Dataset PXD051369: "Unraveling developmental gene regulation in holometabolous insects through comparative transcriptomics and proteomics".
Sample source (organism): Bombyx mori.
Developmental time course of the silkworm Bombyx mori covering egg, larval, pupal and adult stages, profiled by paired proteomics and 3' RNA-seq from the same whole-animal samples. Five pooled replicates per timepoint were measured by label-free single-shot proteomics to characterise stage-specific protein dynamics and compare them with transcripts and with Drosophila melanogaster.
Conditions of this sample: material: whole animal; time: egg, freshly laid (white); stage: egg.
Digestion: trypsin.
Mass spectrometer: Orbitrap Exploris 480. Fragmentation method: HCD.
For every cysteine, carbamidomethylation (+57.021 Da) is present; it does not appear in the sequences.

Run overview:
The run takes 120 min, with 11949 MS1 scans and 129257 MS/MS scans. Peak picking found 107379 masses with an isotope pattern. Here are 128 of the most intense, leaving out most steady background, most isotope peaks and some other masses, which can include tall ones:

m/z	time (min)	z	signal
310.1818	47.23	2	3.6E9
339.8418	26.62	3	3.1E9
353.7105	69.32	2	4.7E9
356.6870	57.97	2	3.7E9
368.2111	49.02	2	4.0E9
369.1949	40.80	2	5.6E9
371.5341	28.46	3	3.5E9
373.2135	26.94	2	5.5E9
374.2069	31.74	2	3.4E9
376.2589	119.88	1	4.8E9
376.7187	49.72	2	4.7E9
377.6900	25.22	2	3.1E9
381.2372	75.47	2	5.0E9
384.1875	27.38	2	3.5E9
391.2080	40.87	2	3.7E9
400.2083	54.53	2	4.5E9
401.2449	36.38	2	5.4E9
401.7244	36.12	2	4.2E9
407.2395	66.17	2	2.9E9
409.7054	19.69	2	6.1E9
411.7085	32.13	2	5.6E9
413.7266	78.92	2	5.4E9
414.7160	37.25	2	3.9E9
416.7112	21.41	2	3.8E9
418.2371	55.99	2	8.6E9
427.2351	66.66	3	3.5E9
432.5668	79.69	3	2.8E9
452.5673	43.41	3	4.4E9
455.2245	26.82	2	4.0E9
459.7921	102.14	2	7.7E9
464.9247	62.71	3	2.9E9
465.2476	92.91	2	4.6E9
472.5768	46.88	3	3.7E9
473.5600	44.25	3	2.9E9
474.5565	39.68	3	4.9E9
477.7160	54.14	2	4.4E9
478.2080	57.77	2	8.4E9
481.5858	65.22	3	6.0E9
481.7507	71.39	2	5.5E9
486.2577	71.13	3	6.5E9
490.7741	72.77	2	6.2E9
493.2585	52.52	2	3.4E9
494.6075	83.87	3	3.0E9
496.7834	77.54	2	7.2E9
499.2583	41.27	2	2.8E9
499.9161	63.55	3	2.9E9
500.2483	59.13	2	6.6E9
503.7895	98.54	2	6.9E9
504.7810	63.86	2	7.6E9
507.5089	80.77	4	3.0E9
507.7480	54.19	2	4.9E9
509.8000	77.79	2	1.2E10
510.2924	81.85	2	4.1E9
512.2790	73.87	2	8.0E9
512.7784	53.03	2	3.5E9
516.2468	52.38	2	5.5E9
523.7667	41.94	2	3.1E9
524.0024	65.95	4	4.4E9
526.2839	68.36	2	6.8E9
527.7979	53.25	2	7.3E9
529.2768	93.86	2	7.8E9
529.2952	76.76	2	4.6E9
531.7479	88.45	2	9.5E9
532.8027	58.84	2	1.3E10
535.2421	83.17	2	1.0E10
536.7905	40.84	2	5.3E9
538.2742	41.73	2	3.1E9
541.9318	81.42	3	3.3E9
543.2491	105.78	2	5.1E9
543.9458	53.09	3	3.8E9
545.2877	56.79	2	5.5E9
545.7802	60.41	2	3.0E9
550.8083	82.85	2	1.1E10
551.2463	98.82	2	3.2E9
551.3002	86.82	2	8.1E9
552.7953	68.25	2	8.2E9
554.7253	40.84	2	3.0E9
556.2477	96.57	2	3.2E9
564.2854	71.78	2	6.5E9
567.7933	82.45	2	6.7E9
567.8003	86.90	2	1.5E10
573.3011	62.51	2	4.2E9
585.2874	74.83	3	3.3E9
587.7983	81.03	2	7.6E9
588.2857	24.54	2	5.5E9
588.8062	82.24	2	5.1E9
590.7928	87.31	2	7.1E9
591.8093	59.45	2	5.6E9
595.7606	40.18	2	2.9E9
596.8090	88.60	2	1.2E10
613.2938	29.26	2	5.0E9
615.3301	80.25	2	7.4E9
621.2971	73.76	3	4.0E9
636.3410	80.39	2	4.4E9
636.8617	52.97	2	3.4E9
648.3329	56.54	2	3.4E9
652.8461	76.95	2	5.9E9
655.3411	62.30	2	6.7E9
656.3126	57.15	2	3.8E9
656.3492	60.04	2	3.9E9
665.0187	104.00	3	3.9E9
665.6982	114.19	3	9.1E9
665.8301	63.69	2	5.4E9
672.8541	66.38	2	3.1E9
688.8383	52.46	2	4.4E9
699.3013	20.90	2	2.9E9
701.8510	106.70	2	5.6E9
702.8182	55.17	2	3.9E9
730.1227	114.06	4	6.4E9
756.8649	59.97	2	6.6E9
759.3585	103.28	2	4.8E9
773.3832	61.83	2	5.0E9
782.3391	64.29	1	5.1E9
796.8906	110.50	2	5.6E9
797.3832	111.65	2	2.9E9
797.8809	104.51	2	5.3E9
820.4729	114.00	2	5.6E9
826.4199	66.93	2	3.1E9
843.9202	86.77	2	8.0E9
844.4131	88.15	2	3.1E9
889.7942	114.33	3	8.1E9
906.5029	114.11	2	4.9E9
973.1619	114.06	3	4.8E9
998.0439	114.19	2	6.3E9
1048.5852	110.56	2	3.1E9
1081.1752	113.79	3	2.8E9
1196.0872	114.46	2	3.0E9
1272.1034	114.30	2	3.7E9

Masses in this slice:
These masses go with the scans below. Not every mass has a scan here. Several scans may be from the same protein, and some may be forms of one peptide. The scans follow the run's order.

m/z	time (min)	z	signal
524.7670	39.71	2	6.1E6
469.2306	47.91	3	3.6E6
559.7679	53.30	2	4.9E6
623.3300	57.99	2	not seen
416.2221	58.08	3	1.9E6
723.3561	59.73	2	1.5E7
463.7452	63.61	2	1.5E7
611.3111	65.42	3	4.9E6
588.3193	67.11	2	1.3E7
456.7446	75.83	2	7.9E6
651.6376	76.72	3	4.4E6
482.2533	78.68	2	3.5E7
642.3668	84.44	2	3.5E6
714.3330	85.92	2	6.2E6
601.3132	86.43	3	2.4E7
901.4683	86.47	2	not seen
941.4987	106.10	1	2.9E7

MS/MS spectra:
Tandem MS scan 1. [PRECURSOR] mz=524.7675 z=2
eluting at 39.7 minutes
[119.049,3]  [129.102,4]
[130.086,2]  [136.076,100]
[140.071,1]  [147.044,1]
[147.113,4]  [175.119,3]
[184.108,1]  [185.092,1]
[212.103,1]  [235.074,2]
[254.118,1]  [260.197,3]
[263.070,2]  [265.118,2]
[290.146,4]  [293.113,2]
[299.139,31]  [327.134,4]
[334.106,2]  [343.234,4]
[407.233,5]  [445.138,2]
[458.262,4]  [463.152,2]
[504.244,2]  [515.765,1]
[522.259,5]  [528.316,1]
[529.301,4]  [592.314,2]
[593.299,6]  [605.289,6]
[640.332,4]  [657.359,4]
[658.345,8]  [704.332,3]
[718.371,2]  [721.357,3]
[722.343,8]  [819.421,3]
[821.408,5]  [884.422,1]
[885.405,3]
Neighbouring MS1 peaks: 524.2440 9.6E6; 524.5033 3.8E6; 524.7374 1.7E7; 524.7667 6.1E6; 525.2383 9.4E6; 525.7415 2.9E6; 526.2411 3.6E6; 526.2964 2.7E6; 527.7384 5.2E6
Fragment annotation: {"175.119": "y1", "290.146": "y2", "504.244": "y4", "605.289": "y5", "718.371": "y6", "819.421": "y7", "212.103": "b2-H2O", "515.765": "parent-H2O²⁺"}
Interpretation: QTTITVDDR
Confidence in the match: probable
Protein: mitogen-activated protein kinase kinase (A0A8R2MA07)
Further peaks fit a co-eluting peptide: YYEANM[+15.9949]IK/2 at m/z 524.24, with y1 147.113, y2 260.197, b2 327.134, y3 407.233, y5 592.314, y6 721.357, y7 884.422

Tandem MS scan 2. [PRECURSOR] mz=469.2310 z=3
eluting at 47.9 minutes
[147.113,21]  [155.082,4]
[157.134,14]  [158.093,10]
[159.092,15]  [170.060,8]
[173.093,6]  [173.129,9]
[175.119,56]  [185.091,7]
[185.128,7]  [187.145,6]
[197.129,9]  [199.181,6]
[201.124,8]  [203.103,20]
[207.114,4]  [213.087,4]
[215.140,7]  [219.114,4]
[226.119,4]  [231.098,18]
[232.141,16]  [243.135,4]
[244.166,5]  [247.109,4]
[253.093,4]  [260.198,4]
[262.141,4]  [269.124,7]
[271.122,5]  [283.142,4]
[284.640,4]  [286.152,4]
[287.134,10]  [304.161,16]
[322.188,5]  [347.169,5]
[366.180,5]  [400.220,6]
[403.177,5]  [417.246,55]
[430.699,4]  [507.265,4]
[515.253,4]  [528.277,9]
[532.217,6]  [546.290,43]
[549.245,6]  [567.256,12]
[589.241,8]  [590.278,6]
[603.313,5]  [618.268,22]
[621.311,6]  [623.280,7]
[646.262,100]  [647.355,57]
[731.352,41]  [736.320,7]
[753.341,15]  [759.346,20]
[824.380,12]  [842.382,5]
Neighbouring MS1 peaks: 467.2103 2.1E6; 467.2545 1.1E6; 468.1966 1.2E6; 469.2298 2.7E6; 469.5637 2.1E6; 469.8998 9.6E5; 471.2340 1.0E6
Fragment annotation: {"175.119": "y1", "304.161": "y2", "417.246": "y3", "546.290": "y4", "403.177": "b3", "532.217": "b4", "589.241": "b5", "646.262": "b6", "759.346": "b7", "430.699": "b8²⁺", "158.093": "y1-NH3", "286.152": "y2-H2O", "287.134": "y2-NH3", "400.220": "y3-NH3", "528.277": "y4-H2O", "271.122": "b2-NH3", "842.382": "b8-H2O", "618.268": "a6", "731.352": "a7", "187.145": "int(IT-CO)", "197.129": "int(IT-H2O)", "203.103": "int(TE-CO)", "213.087": "int(TE-H2O)", "215.140": "int(IT)", "231.098": "int(TE)", "243.135": "int(EI)"}
Interpretation: MRDEGGITEIER
Confidence in the match: secure
Protein: Glutamine synthetase (A0A8R2AKB4)

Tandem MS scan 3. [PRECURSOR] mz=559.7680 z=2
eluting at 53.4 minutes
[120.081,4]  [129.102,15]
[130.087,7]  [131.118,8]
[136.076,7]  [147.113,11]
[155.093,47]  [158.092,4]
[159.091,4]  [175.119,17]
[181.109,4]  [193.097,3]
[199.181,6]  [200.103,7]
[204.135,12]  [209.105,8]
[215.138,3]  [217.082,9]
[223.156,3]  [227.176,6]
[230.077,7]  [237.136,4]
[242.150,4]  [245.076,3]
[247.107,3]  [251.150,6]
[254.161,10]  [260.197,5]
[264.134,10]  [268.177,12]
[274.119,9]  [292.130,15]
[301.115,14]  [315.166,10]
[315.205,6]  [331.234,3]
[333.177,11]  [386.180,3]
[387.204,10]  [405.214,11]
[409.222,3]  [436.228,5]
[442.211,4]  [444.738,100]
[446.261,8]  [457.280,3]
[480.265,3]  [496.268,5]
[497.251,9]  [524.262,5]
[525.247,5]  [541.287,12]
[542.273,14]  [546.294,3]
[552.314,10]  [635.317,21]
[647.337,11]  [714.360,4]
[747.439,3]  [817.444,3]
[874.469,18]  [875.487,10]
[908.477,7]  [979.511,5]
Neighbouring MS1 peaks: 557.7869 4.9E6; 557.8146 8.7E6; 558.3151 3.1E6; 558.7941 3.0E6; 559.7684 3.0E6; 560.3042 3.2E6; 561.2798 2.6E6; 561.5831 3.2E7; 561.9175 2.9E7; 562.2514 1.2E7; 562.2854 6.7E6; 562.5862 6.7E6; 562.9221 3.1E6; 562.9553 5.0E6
Fragment annotation: {"175.119": "y1", "546.294": "y4", "647.337": "y5", "817.444": "y7", "409.222": "y7²⁺", "874.469": "y8", "245.076": "b2", "158.092": "y1-NH3", "315.166": "y5-H2O²⁺", "217.082": "a2"}
Interpretation: DEGGITEIER
Confidence in the match: probable
Protein: Glutamine synthetase (A0A8R2AKB4)

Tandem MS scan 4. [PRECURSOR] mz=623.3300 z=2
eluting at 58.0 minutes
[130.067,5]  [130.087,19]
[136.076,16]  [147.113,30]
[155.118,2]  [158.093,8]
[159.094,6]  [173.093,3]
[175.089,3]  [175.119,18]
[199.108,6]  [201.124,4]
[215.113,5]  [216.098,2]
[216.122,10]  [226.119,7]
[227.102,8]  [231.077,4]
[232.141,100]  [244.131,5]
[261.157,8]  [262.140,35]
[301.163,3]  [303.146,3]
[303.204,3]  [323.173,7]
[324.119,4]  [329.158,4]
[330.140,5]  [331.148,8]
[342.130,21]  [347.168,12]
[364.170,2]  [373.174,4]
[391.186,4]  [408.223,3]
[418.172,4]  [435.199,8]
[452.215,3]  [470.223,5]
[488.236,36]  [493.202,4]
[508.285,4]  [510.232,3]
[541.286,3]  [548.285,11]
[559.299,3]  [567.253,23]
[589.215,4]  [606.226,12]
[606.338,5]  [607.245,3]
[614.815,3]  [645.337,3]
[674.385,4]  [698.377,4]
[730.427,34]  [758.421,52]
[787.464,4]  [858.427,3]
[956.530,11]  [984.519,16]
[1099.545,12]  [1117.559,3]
Fragment annotation: {"147.113": "y1", "262.140": "y2", "391.186": "y3", "488.236": "y4", "301.163": "y5²⁺", "698.377": "y6", "435.199": "b3", "548.285": "b4", "645.337": "b5", "323.173": "b5²⁺", "758.421": "b6", "984.519": "b8", "1099.545": "b9", "130.087": "y1-NH3", "244.131": "y2-H2O", "373.174": "y3-H2O", "470.223": "y4-H2O", "303.146": "b2-NH3", "418.172": "b3-NH3", "730.427": "a6", "614.815": "parent-NH3²⁺", "199.108": "int(PE-CO)", "227.102": "int(PE)", "324.119": "int(PED-H2O)", "342.130": "int(PED)", "136.076": "imm(Y)"}
Interpretation: YRDLPLPEDK
Confidence in the match: secure
Protein: Glutamine synthetase (A0A8R2AKB4)

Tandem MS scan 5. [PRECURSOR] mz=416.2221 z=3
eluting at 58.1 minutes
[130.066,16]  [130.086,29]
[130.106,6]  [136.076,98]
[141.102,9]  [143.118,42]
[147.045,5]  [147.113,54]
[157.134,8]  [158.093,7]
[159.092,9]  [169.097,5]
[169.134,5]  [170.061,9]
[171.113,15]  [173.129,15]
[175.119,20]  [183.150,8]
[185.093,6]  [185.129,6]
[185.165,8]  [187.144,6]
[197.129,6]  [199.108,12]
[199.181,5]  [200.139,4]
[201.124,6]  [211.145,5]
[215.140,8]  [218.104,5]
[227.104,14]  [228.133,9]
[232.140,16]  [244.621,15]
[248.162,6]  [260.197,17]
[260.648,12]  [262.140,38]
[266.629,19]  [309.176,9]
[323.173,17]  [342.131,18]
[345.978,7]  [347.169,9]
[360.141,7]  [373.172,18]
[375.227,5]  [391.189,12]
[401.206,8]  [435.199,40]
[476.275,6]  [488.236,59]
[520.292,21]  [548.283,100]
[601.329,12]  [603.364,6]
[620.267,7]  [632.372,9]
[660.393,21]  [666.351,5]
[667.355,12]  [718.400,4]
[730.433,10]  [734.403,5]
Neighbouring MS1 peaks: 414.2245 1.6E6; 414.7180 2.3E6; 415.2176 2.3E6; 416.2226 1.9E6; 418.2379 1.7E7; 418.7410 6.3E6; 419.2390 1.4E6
Fragment annotation: {"147.113": "y1", "262.140": "y2", "488.236": "y4", "244.621": "y4²⁺", "435.199": "b3", "218.104": "b3²⁺", "548.283": "b4", "323.173": "b5²⁺", "130.086": "y1-NH3", "373.172": "y3-H2O", "520.292": "a4", "183.150": "int(LP-CO)", "199.108": "int(PE-CO)", "211.145": "int(LP)", "227.104": "int(PE)", "342.131": "int(PED)", "136.076": "imm(Y)"}
Interpretation: YRDLPLPEDK at M+1
Confidence in the match: secure
Protein: Glutamine synthetase (A0A8R2AKB4)

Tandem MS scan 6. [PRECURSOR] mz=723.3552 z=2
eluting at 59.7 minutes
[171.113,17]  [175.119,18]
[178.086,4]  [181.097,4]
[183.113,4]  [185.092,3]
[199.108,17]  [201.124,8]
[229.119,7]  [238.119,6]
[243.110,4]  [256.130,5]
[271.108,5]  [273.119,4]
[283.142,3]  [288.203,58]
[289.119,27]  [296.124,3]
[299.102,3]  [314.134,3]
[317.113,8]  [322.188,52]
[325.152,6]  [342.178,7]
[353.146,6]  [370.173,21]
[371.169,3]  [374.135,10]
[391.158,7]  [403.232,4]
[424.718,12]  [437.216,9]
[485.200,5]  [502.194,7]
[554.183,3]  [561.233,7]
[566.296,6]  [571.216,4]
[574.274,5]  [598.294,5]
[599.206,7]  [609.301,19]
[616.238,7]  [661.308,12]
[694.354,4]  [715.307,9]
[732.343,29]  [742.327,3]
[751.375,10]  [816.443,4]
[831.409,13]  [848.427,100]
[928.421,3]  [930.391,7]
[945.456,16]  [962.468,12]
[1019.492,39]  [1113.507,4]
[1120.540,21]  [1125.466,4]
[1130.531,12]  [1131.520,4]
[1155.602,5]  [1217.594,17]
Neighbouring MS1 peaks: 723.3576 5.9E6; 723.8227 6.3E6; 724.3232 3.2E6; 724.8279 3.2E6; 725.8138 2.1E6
Fragment annotation: {"175.119": "y1", "288.203": "y2", "403.232": "y3", "566.296": "y4", "694.354": "y5", "751.375": "y6", "848.427": "y7", "424.718": "y7²⁺", "962.468": "y8", "1019.492": "y9", "1120.540": "y10", "1217.594": "y11", "609.301": "y11²⁺", "229.119": "b2", "831.409": "y7-NH3", "201.124": "a2", "171.113": "int(PT-CO)", "181.097": "int(PT-H2O)", "199.108": "int(PT)", "238.119": "int(PTG-H2O)", "256.130": "int(PTG)", "273.119": "int(TGN)", "283.142": "int(PGQ)", "296.124": "int(DPT-H2O)", "314.134": "int(DPT)", "370.173": "int(PTGN)", "561.233": "int(PGQYD)"}
Interpretation: IDPTGNPGQYDIR
Confidence in the match: secure
Protein: mitogen-activated protein kinase kinase (A0A8R2MA07)

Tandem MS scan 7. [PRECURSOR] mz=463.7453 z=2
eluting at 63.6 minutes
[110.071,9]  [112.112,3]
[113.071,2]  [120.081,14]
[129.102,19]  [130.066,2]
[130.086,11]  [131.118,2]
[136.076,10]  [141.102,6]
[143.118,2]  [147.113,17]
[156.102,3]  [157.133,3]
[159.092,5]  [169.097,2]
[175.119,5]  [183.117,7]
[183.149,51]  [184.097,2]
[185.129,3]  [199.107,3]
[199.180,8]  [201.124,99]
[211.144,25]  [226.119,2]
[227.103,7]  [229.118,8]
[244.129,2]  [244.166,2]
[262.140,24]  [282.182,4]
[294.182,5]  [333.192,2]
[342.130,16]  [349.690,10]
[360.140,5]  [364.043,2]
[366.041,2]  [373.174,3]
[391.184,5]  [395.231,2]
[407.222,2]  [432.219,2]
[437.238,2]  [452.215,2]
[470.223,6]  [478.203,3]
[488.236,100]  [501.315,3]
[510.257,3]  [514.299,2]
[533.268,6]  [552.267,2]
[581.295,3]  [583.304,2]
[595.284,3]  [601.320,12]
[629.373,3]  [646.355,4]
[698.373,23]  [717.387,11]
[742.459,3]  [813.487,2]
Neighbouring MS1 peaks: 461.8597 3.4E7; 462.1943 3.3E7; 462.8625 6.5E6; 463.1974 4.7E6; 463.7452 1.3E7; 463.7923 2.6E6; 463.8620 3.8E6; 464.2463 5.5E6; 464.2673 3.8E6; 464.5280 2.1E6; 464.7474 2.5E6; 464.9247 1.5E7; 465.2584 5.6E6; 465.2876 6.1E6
Against scan 4, the neutral mass is about 319.17 Da lighter. Shared peaks include that scan's y1, y2, y3, y4 and y6. Moved by the same mass: scan 4's b4 to 229.118 (b2 here).
Fragment annotation: {"147.113": "y1", "262.140": "y2", "391.184": "y3", "488.236": "y4", "601.320": "y5", "698.373": "y6", "349.690": "y6²⁺", "229.118": "b2", "129.102": "y1-H2O", "130.086": "y1-NH3", "244.129": "y2-H2O", "373.174": "y3-H2O", "470.223": "y4-H2O", "583.304": "y5-H2O", "201.124": "a2", "183.149": "int(LP-CO)", "199.107": "int(PE-CO)", "211.144": "int(LP)", "227.103": "int(PE)", "342.130": "int(PED)", "437.238": "int(PLPE)", "552.267": "int(PLPED)"}
Interpretation: DLPLPEDK
Confidence in the match: secure
Protein: Glutamine synthetase (A0A8R2AKB4)

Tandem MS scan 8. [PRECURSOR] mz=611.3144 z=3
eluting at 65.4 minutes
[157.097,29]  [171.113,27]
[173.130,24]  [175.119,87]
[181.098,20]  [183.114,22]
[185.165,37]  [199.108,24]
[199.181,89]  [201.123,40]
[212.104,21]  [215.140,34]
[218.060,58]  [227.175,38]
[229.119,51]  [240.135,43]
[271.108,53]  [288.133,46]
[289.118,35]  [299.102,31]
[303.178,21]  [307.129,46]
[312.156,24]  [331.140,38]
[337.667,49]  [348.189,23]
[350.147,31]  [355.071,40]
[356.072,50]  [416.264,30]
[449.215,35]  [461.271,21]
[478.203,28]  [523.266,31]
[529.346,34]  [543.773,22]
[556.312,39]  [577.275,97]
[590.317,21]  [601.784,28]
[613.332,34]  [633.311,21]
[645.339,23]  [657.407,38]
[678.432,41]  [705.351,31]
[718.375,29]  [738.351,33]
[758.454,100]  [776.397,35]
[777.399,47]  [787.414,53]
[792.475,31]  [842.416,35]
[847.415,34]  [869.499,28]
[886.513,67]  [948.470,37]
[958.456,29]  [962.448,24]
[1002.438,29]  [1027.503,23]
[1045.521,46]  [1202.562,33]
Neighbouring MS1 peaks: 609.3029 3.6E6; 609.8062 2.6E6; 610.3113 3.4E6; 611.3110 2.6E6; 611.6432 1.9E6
Fragment annotation: {"348.189": "y3", "461.271": "y4", "590.317": "y5", "718.375": "y6", "847.415": "y7", "948.470": "y8", "1045.521": "y9", "523.266": "y9²⁺", "478.203": "b5", "577.275": "b6", "337.667": "b7²⁺", "787.414": "b8", "1027.503": "y9-H2O", "312.156": "int(DVP)", "350.147": "int(PHD)", "449.215": "int(PHDV)"}
Interpretation: GAPHDVPLPTEQELNSK
Confidence in the match: secure
Protein: protein-serine/threonine phosphatase (101740712, A0A8R2HQF0)

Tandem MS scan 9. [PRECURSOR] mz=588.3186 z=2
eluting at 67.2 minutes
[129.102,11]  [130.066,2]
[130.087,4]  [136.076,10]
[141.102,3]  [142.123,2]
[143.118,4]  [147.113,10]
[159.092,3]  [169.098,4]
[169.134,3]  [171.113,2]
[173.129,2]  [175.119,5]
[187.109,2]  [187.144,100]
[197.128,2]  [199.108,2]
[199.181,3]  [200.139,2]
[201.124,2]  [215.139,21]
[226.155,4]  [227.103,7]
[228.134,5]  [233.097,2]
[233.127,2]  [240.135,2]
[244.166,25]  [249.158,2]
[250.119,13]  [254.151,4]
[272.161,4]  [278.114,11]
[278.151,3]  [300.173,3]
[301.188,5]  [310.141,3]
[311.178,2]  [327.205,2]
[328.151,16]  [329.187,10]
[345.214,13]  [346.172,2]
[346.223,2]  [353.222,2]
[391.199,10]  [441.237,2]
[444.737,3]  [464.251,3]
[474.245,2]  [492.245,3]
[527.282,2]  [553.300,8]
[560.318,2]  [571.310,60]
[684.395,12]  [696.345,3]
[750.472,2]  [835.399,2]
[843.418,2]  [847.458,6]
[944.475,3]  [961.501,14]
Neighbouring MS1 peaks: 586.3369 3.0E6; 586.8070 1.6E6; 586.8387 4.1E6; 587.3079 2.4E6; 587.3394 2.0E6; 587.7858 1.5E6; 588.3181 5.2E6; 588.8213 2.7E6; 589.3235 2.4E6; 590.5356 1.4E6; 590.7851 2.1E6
Fragment annotation: {"147.113": "y1", "244.166": "y2", "345.214": "y3", "571.310": "y5", "684.395": "y6", "847.458": "y7", "961.501": "y8", "215.139": "b2", "492.245": "b4", "129.102": "y1-H2O", "130.087": "y1-NH3", "226.155": "y2-H2O", "327.205": "y3-H2O", "553.300": "y5-H2O", "944.475": "y8-NH3", "197.128": "b2-H2O", "187.144": "a2", "301.188": "a3", "464.251": "a4", "171.113": "int(TP-CO)", "199.108": "int(TP)", "200.139": "int(LN-CO)", "227.103": "int(PE)", "228.134": "int(LN)", "250.119": "int(NY-CO)", "278.114": "int(NY)", "310.141": "int(PET-H2O)", "328.151": "int(PET)", "391.199": "int(LNY)", "441.237": "int(IPET)", "136.076": "imm(Y)"}
Interpretation: TLNYIPETPK
Confidence in the match: secure
Protein: Glutamine synthetase (A0A8R2AKB4)

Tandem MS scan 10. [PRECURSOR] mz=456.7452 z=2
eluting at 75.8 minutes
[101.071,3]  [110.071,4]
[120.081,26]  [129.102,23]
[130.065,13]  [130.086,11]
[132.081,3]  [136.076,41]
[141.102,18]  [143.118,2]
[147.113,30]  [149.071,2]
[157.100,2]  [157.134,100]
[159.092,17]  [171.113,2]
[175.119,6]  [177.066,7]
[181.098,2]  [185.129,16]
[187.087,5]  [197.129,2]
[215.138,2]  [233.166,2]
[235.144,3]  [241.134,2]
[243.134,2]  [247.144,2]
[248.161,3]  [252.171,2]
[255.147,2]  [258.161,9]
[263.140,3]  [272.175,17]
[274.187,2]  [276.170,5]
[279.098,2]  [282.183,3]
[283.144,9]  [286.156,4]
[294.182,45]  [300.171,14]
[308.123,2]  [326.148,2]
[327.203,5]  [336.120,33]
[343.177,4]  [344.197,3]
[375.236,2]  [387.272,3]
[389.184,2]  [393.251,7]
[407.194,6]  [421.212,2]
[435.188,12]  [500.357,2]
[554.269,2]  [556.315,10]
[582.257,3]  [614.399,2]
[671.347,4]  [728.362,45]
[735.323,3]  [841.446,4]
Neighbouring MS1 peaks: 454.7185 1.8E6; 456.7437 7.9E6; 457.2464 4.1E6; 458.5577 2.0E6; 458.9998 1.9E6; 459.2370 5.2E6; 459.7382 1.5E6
Fragment annotation: {"147.113": "y1", "294.182": "y2", "393.251": "y3", "556.315": "y4", "671.347": "y5", "728.362": "y6", "841.446": "y7", "185.129": "b2", "129.102": "y1-H2O", "130.086": "y1-NH3", "276.170": "y2-H2O", "157.134": "a2", "143.118": "int(LG-CO)", "171.113": "int(LG)", "235.144": "int(YV-CO)", "247.144": "int(VF)", "263.140": "int(YV)", "279.098": "int(DY)", "336.120": "int(GDY)", "435.188": "int(GDYV)", "120.081": "imm(F)", "136.076": "imm(Y)"}
Interpretation: ALGDYVFK
Confidence in the match: secure
Protein: protein-serine/threonine phosphatase (101740712, A0A8R2HQF0)

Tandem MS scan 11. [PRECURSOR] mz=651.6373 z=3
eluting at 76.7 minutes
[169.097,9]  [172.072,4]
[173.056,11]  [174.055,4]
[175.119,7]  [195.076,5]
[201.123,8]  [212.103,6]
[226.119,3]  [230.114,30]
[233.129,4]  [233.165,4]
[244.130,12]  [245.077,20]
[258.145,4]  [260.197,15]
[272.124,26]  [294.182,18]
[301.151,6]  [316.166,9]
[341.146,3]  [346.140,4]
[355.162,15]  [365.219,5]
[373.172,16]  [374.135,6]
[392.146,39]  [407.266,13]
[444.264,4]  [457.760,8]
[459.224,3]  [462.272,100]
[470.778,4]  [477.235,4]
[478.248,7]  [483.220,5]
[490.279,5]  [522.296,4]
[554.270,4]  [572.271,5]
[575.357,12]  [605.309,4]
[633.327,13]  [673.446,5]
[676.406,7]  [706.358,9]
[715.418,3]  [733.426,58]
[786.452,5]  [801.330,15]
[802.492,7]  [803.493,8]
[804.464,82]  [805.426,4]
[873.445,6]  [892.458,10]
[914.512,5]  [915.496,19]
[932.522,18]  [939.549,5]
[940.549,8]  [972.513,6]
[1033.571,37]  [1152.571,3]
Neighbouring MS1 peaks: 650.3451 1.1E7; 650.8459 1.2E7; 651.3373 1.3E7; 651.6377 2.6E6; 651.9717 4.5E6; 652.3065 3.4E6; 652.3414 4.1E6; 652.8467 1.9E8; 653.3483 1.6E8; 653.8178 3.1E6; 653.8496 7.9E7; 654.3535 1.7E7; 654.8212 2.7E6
Fragment annotation: {"175.119": "y1", "490.279": "y4", "605.309": "y5", "706.358": "y6", "805.426": "y7", "892.458": "y8", "1152.571": "y10", "801.330": "b7"}
Interpretation: RPASNCDPYSVTDALMR
Confidence in the match: probable
Protein: Glutamine synthetase (A0A8R2AKB4)

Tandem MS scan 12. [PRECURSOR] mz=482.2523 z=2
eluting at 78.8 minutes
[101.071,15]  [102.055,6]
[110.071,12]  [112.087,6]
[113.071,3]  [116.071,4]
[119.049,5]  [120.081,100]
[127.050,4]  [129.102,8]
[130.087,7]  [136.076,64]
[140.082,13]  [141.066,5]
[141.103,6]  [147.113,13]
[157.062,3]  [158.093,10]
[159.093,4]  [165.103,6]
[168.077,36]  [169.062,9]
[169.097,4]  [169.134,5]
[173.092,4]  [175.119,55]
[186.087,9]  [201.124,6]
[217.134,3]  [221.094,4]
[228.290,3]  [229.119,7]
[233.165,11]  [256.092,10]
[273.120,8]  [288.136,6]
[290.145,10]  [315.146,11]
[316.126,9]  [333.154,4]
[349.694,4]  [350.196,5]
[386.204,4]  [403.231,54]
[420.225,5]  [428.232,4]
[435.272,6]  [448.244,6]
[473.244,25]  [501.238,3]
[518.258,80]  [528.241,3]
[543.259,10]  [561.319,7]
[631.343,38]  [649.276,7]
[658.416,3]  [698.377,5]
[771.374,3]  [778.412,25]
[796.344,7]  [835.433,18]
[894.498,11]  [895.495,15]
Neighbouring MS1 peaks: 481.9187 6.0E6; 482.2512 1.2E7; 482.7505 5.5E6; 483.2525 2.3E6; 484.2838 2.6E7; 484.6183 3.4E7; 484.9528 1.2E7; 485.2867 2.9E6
Fragment annotation: {"175.119": "y1", "290.145": "y2", "403.231": "y3", "518.258": "y4", "631.343": "y5", "778.412": "y6", "835.433": "y7", "186.087": "b2", "333.154": "b3", "273.120": "y2-NH3", "386.204": "y3-NH3", "501.238": "y4-NH3", "168.077": "b2-H2O", "169.062": "b2-NH3", "315.146": "b3-H2O", "316.126": "b3-NH3", "428.232": "b4-H2O", "543.259": "b5-H2O", "771.374": "b7-H2O", "101.071": "a1", "158.093": "a2", "473.244": "parent-H2O²⁺", "201.124": "int(LD-CO)", "229.119": "int(LD)", "112.087": "imm(R-NH3)", "120.081": "imm(F)"}
Interpretation: QGFLDLDR
Confidence in the match: probable
Protein: protein-serine/threonine phosphatase (101740712, A0A8R2HQF0)

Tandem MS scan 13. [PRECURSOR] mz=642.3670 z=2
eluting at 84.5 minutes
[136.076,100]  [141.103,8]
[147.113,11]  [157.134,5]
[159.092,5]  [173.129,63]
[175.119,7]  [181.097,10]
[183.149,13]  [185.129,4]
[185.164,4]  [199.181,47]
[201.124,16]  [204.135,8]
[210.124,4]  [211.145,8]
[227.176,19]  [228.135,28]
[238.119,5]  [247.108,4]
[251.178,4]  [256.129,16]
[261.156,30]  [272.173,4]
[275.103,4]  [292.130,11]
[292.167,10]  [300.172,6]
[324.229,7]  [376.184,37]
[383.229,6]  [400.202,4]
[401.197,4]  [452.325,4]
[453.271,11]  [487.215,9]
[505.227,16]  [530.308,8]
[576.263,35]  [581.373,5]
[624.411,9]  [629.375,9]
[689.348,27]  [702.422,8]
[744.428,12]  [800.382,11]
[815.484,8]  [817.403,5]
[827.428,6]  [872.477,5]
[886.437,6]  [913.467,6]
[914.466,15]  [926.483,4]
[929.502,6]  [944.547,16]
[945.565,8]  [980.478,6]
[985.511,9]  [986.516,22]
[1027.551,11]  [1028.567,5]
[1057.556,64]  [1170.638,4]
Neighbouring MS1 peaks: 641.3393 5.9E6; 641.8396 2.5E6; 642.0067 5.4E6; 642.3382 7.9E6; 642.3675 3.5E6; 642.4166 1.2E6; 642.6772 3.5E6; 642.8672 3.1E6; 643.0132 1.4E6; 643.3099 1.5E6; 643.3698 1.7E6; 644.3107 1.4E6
Fragment annotation: {"175.119": "y1", "530.308": "y4", "629.375": "y5", "872.477": "y7", "929.502": "y8", "986.516": "y9", "1057.556": "y10", "1170.638": "y11", "227.176": "b2", "199.181": "a2", "159.092": "imm(W)"}
Interpretation: IIAGGGWVQLNR
Confidence in the match: secure
Protein: protein-serine/threonine phosphatase (101740712, A0A8R2HQF0)
Further peaks fit a co-eluting peptide: SIYKPILEYQLAEDGGK/3 at m/z 642.01, with y1 147.113, b2 201.124, y2 204.135, y3 261.156, y4 376.184, y5 505.227, y6 576.263, y7 689.348, b6 702.422, y8 817.403, b8 944.547

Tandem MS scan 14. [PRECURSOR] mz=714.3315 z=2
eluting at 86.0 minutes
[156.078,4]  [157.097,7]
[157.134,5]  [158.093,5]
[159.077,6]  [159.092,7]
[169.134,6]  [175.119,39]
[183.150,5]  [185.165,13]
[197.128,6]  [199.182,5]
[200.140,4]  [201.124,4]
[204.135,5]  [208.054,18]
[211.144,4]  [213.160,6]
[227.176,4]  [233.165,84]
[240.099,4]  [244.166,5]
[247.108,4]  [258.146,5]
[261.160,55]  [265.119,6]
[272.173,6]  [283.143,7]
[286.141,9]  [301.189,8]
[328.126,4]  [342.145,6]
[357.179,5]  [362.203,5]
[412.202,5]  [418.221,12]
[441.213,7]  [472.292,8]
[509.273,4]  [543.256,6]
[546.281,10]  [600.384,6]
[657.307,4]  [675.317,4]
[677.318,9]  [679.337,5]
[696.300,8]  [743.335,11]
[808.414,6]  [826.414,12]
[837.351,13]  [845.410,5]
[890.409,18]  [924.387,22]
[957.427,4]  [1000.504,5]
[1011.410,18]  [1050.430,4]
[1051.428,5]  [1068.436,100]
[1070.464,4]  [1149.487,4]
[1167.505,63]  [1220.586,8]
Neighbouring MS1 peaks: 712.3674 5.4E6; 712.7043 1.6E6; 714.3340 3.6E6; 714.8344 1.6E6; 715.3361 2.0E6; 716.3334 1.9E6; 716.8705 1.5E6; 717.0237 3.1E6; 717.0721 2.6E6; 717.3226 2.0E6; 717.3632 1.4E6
Fragment annotation: {"175.119": "y1", "418.221": "y3", "546.281": "y4", "677.318": "y5", "837.351": "y6", "924.387": "y7", "1011.410": "y8", "1068.436": "y9", "1167.505": "y10", "261.160": "b2", "158.093": "y1-NH3", "1149.487": "y10-H2O", "233.165": "a2", "157.097": "int(VG)", "185.165": "int(LV-CO)", "213.160": "int(LV)", "159.092": "imm(W)"}
Interpretation: FLVGSSCMQGWR
Confidence in the match: secure
Protein: protein-serine/threonine phosphatase (101740712, A0A8R2HQF0)

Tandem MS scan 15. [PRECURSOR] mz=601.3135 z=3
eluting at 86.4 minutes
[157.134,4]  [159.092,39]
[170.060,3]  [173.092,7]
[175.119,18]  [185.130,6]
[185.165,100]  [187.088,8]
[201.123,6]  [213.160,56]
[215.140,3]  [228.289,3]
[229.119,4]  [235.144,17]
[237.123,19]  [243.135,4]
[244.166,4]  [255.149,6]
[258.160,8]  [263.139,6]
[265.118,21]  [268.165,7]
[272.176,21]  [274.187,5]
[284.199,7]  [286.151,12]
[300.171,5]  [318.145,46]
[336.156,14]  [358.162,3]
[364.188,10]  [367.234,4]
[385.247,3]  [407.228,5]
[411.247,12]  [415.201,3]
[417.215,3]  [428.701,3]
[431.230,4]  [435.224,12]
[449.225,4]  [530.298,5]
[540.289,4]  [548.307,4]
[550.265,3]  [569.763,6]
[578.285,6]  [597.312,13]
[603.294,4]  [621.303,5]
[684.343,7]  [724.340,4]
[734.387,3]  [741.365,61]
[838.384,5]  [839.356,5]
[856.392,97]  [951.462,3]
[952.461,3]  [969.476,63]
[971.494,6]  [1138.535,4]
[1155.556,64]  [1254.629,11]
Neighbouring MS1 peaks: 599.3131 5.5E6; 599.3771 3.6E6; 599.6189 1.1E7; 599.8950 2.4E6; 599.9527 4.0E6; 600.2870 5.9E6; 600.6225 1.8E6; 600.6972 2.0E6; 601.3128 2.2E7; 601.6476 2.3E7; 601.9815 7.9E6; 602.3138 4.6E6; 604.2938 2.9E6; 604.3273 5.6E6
Fragment annotation: {"175.119": "y1", "274.187": "y2", "411.247": "y3", "540.289": "y4", "597.312": "y5", "684.343": "y6", "741.365": "y7", "856.392": "y8", "428.701": "y8²⁺", "969.476": "y9", "1155.556": "y10", "578.285": "y10²⁺", "1254.629": "y11", "213.160": "b2", "284.199": "b3", "385.247": "b4", "548.307": "b5", "724.340": "y7-NH3", "838.384": "y8-H2O", "951.462": "y9-H2O", "1138.535": "y10-NH3", "569.763": "y10-NH3²⁺", "367.234": "b4-H2O", "530.298": "b5-H2O", "185.165": "a2", "157.134": "int(LA-CO)", "173.092": "int(AT)", "185.130": "int(LA)", "201.123": "int(ID-CO)", "229.119": "int(ID)", "235.144": "int(YV-CO)", "237.123": "int(TY-CO)", "263.139": "int(YV)", "265.118": "int(TY)", "272.176": "int(WI-CO)", "300.171": "int(WI)", "318.145": "int(ATY-H2O)", "336.156": "int(ATY)", "364.188": "int(TYV)", "415.201": "int(WID)", "435.224": "int(ATYV)", "550.265": "int(TYVW)", "159.092": "imm(W)", "952.461": "y9-H2O iso1"}
Interpretation: VLATYVWIDGSGEHVR
Confidence in the match: secure
Protein: Glutamine synthetase (A0A8R2AKB4)

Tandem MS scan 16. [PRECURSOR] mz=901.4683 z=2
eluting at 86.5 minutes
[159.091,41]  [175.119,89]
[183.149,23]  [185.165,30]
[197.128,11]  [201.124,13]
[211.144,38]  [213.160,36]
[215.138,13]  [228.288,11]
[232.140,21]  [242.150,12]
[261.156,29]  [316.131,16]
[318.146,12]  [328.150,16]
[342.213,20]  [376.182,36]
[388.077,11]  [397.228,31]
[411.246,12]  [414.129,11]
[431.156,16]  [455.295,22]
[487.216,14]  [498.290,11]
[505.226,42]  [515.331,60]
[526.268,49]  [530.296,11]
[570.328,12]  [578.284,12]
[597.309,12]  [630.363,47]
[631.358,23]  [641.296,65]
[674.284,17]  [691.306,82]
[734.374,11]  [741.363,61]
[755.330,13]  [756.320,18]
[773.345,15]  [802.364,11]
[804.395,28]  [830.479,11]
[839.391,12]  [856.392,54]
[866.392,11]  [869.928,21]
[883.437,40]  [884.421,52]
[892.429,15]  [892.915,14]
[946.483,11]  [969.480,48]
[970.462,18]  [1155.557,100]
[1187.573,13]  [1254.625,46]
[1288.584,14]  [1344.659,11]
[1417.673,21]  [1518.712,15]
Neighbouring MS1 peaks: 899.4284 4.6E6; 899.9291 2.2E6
The same neutral mass as scan 15, at another charge and at about the same time. Recurring here: scan 15's y3, y5, y7, y8, y9, y10, y10²⁺ and y11.
Fragment annotation: {"175.119": "y1", "411.246": "y3", "597.309": "y5", "741.363": "y7", "856.392": "y8", "969.480": "y9", "1155.557": "y10", "578.284": "y10²⁺", "1254.625": "y11", "1417.673": "y12", "1518.712": "y13", "213.160": "b2", "530.296": "b5-H2O", "185.165": "a2", "159.091": "imm(W)"}
Interpretation: VLATYVWIDGSGEHVR
Confidence in the match: secure
Protein: Glutamine synthetase (A0A8R2AKB4)

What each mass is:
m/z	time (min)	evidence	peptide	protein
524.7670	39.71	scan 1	QTTITVDDR	mitogen-activated protein kinase kinase (A0A8R2MA07)
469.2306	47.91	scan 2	MRDEGGITEIER	Glutamine synthetase (A0A8R2AKB4)
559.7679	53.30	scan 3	DEGGITEIER	Glutamine synthetase (A0A8R2AKB4)
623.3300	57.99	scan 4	YRDLPLPEDK	Glutamine synthetase (A0A8R2AKB4)
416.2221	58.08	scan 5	YRDLPLPEDK at M+1	Glutamine synthetase (A0A8R2AKB4)
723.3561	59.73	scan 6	IDPTGNPGQYDIR	mitogen-activated protein kinase kinase (A0A8R2MA07)
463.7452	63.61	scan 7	DLPLPEDK	Glutamine synthetase (A0A8R2AKB4)
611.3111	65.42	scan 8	GAPHDVPLPTEQELNSK	protein-serine/threonine phosphatase (A0A8R2HQF0)
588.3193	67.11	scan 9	TLNYIPETPK	Glutamine synthetase (A0A8R2AKB4)
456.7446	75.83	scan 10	ALGDYVFK	protein-serine/threonine phosphatase (A0A8R2HQF0)
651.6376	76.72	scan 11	RPASNCDPYSVTDALMR	Glutamine synthetase (A0A8R2AKB4)
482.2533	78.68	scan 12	QGFLDLDR	protein-serine/threonine phosphatase (A0A8R2HQF0)
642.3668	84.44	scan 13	IIAGGGWVQLNR	protein-serine/threonine phosphatase (A0A8R2HQF0)
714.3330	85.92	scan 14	FLVGSSCMQGWR	protein-serine/threonine phosphatase (A0A8R2HQF0)
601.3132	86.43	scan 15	VLATYVWIDGSGEHVR	Glutamine synthetase (A0A8R2AKB4)
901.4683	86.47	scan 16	VLATYVWIDGSGEHVR	Glutamine synthetase (A0A8R2AKB4)
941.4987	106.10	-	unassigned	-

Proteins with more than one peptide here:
- Scans 1 and 6: 2 peptides of mitogen-activated protein kinase kinase (A0A8R2MA07). These scans cover residues 30-38 and 221-233 of its 334 residues.
- Scans 2, 3, 4, 5, 7, 9, 11, 15 and 16: 7 peptides of Glutamine synthetase (A0A8R2AKB4). These scans cover residues 36-61, 66-75, 280-291 and 360-376 of its 383 residues.
- Scans 8, 10, 12, 13 and 14: 5 peptides of protein-serine/threonine phosphatase (101740712, A0A8R2HQF0). These scans cover residues 34-45, 107-114, 177-188, 198-205 and 304-320 of its 339 residues.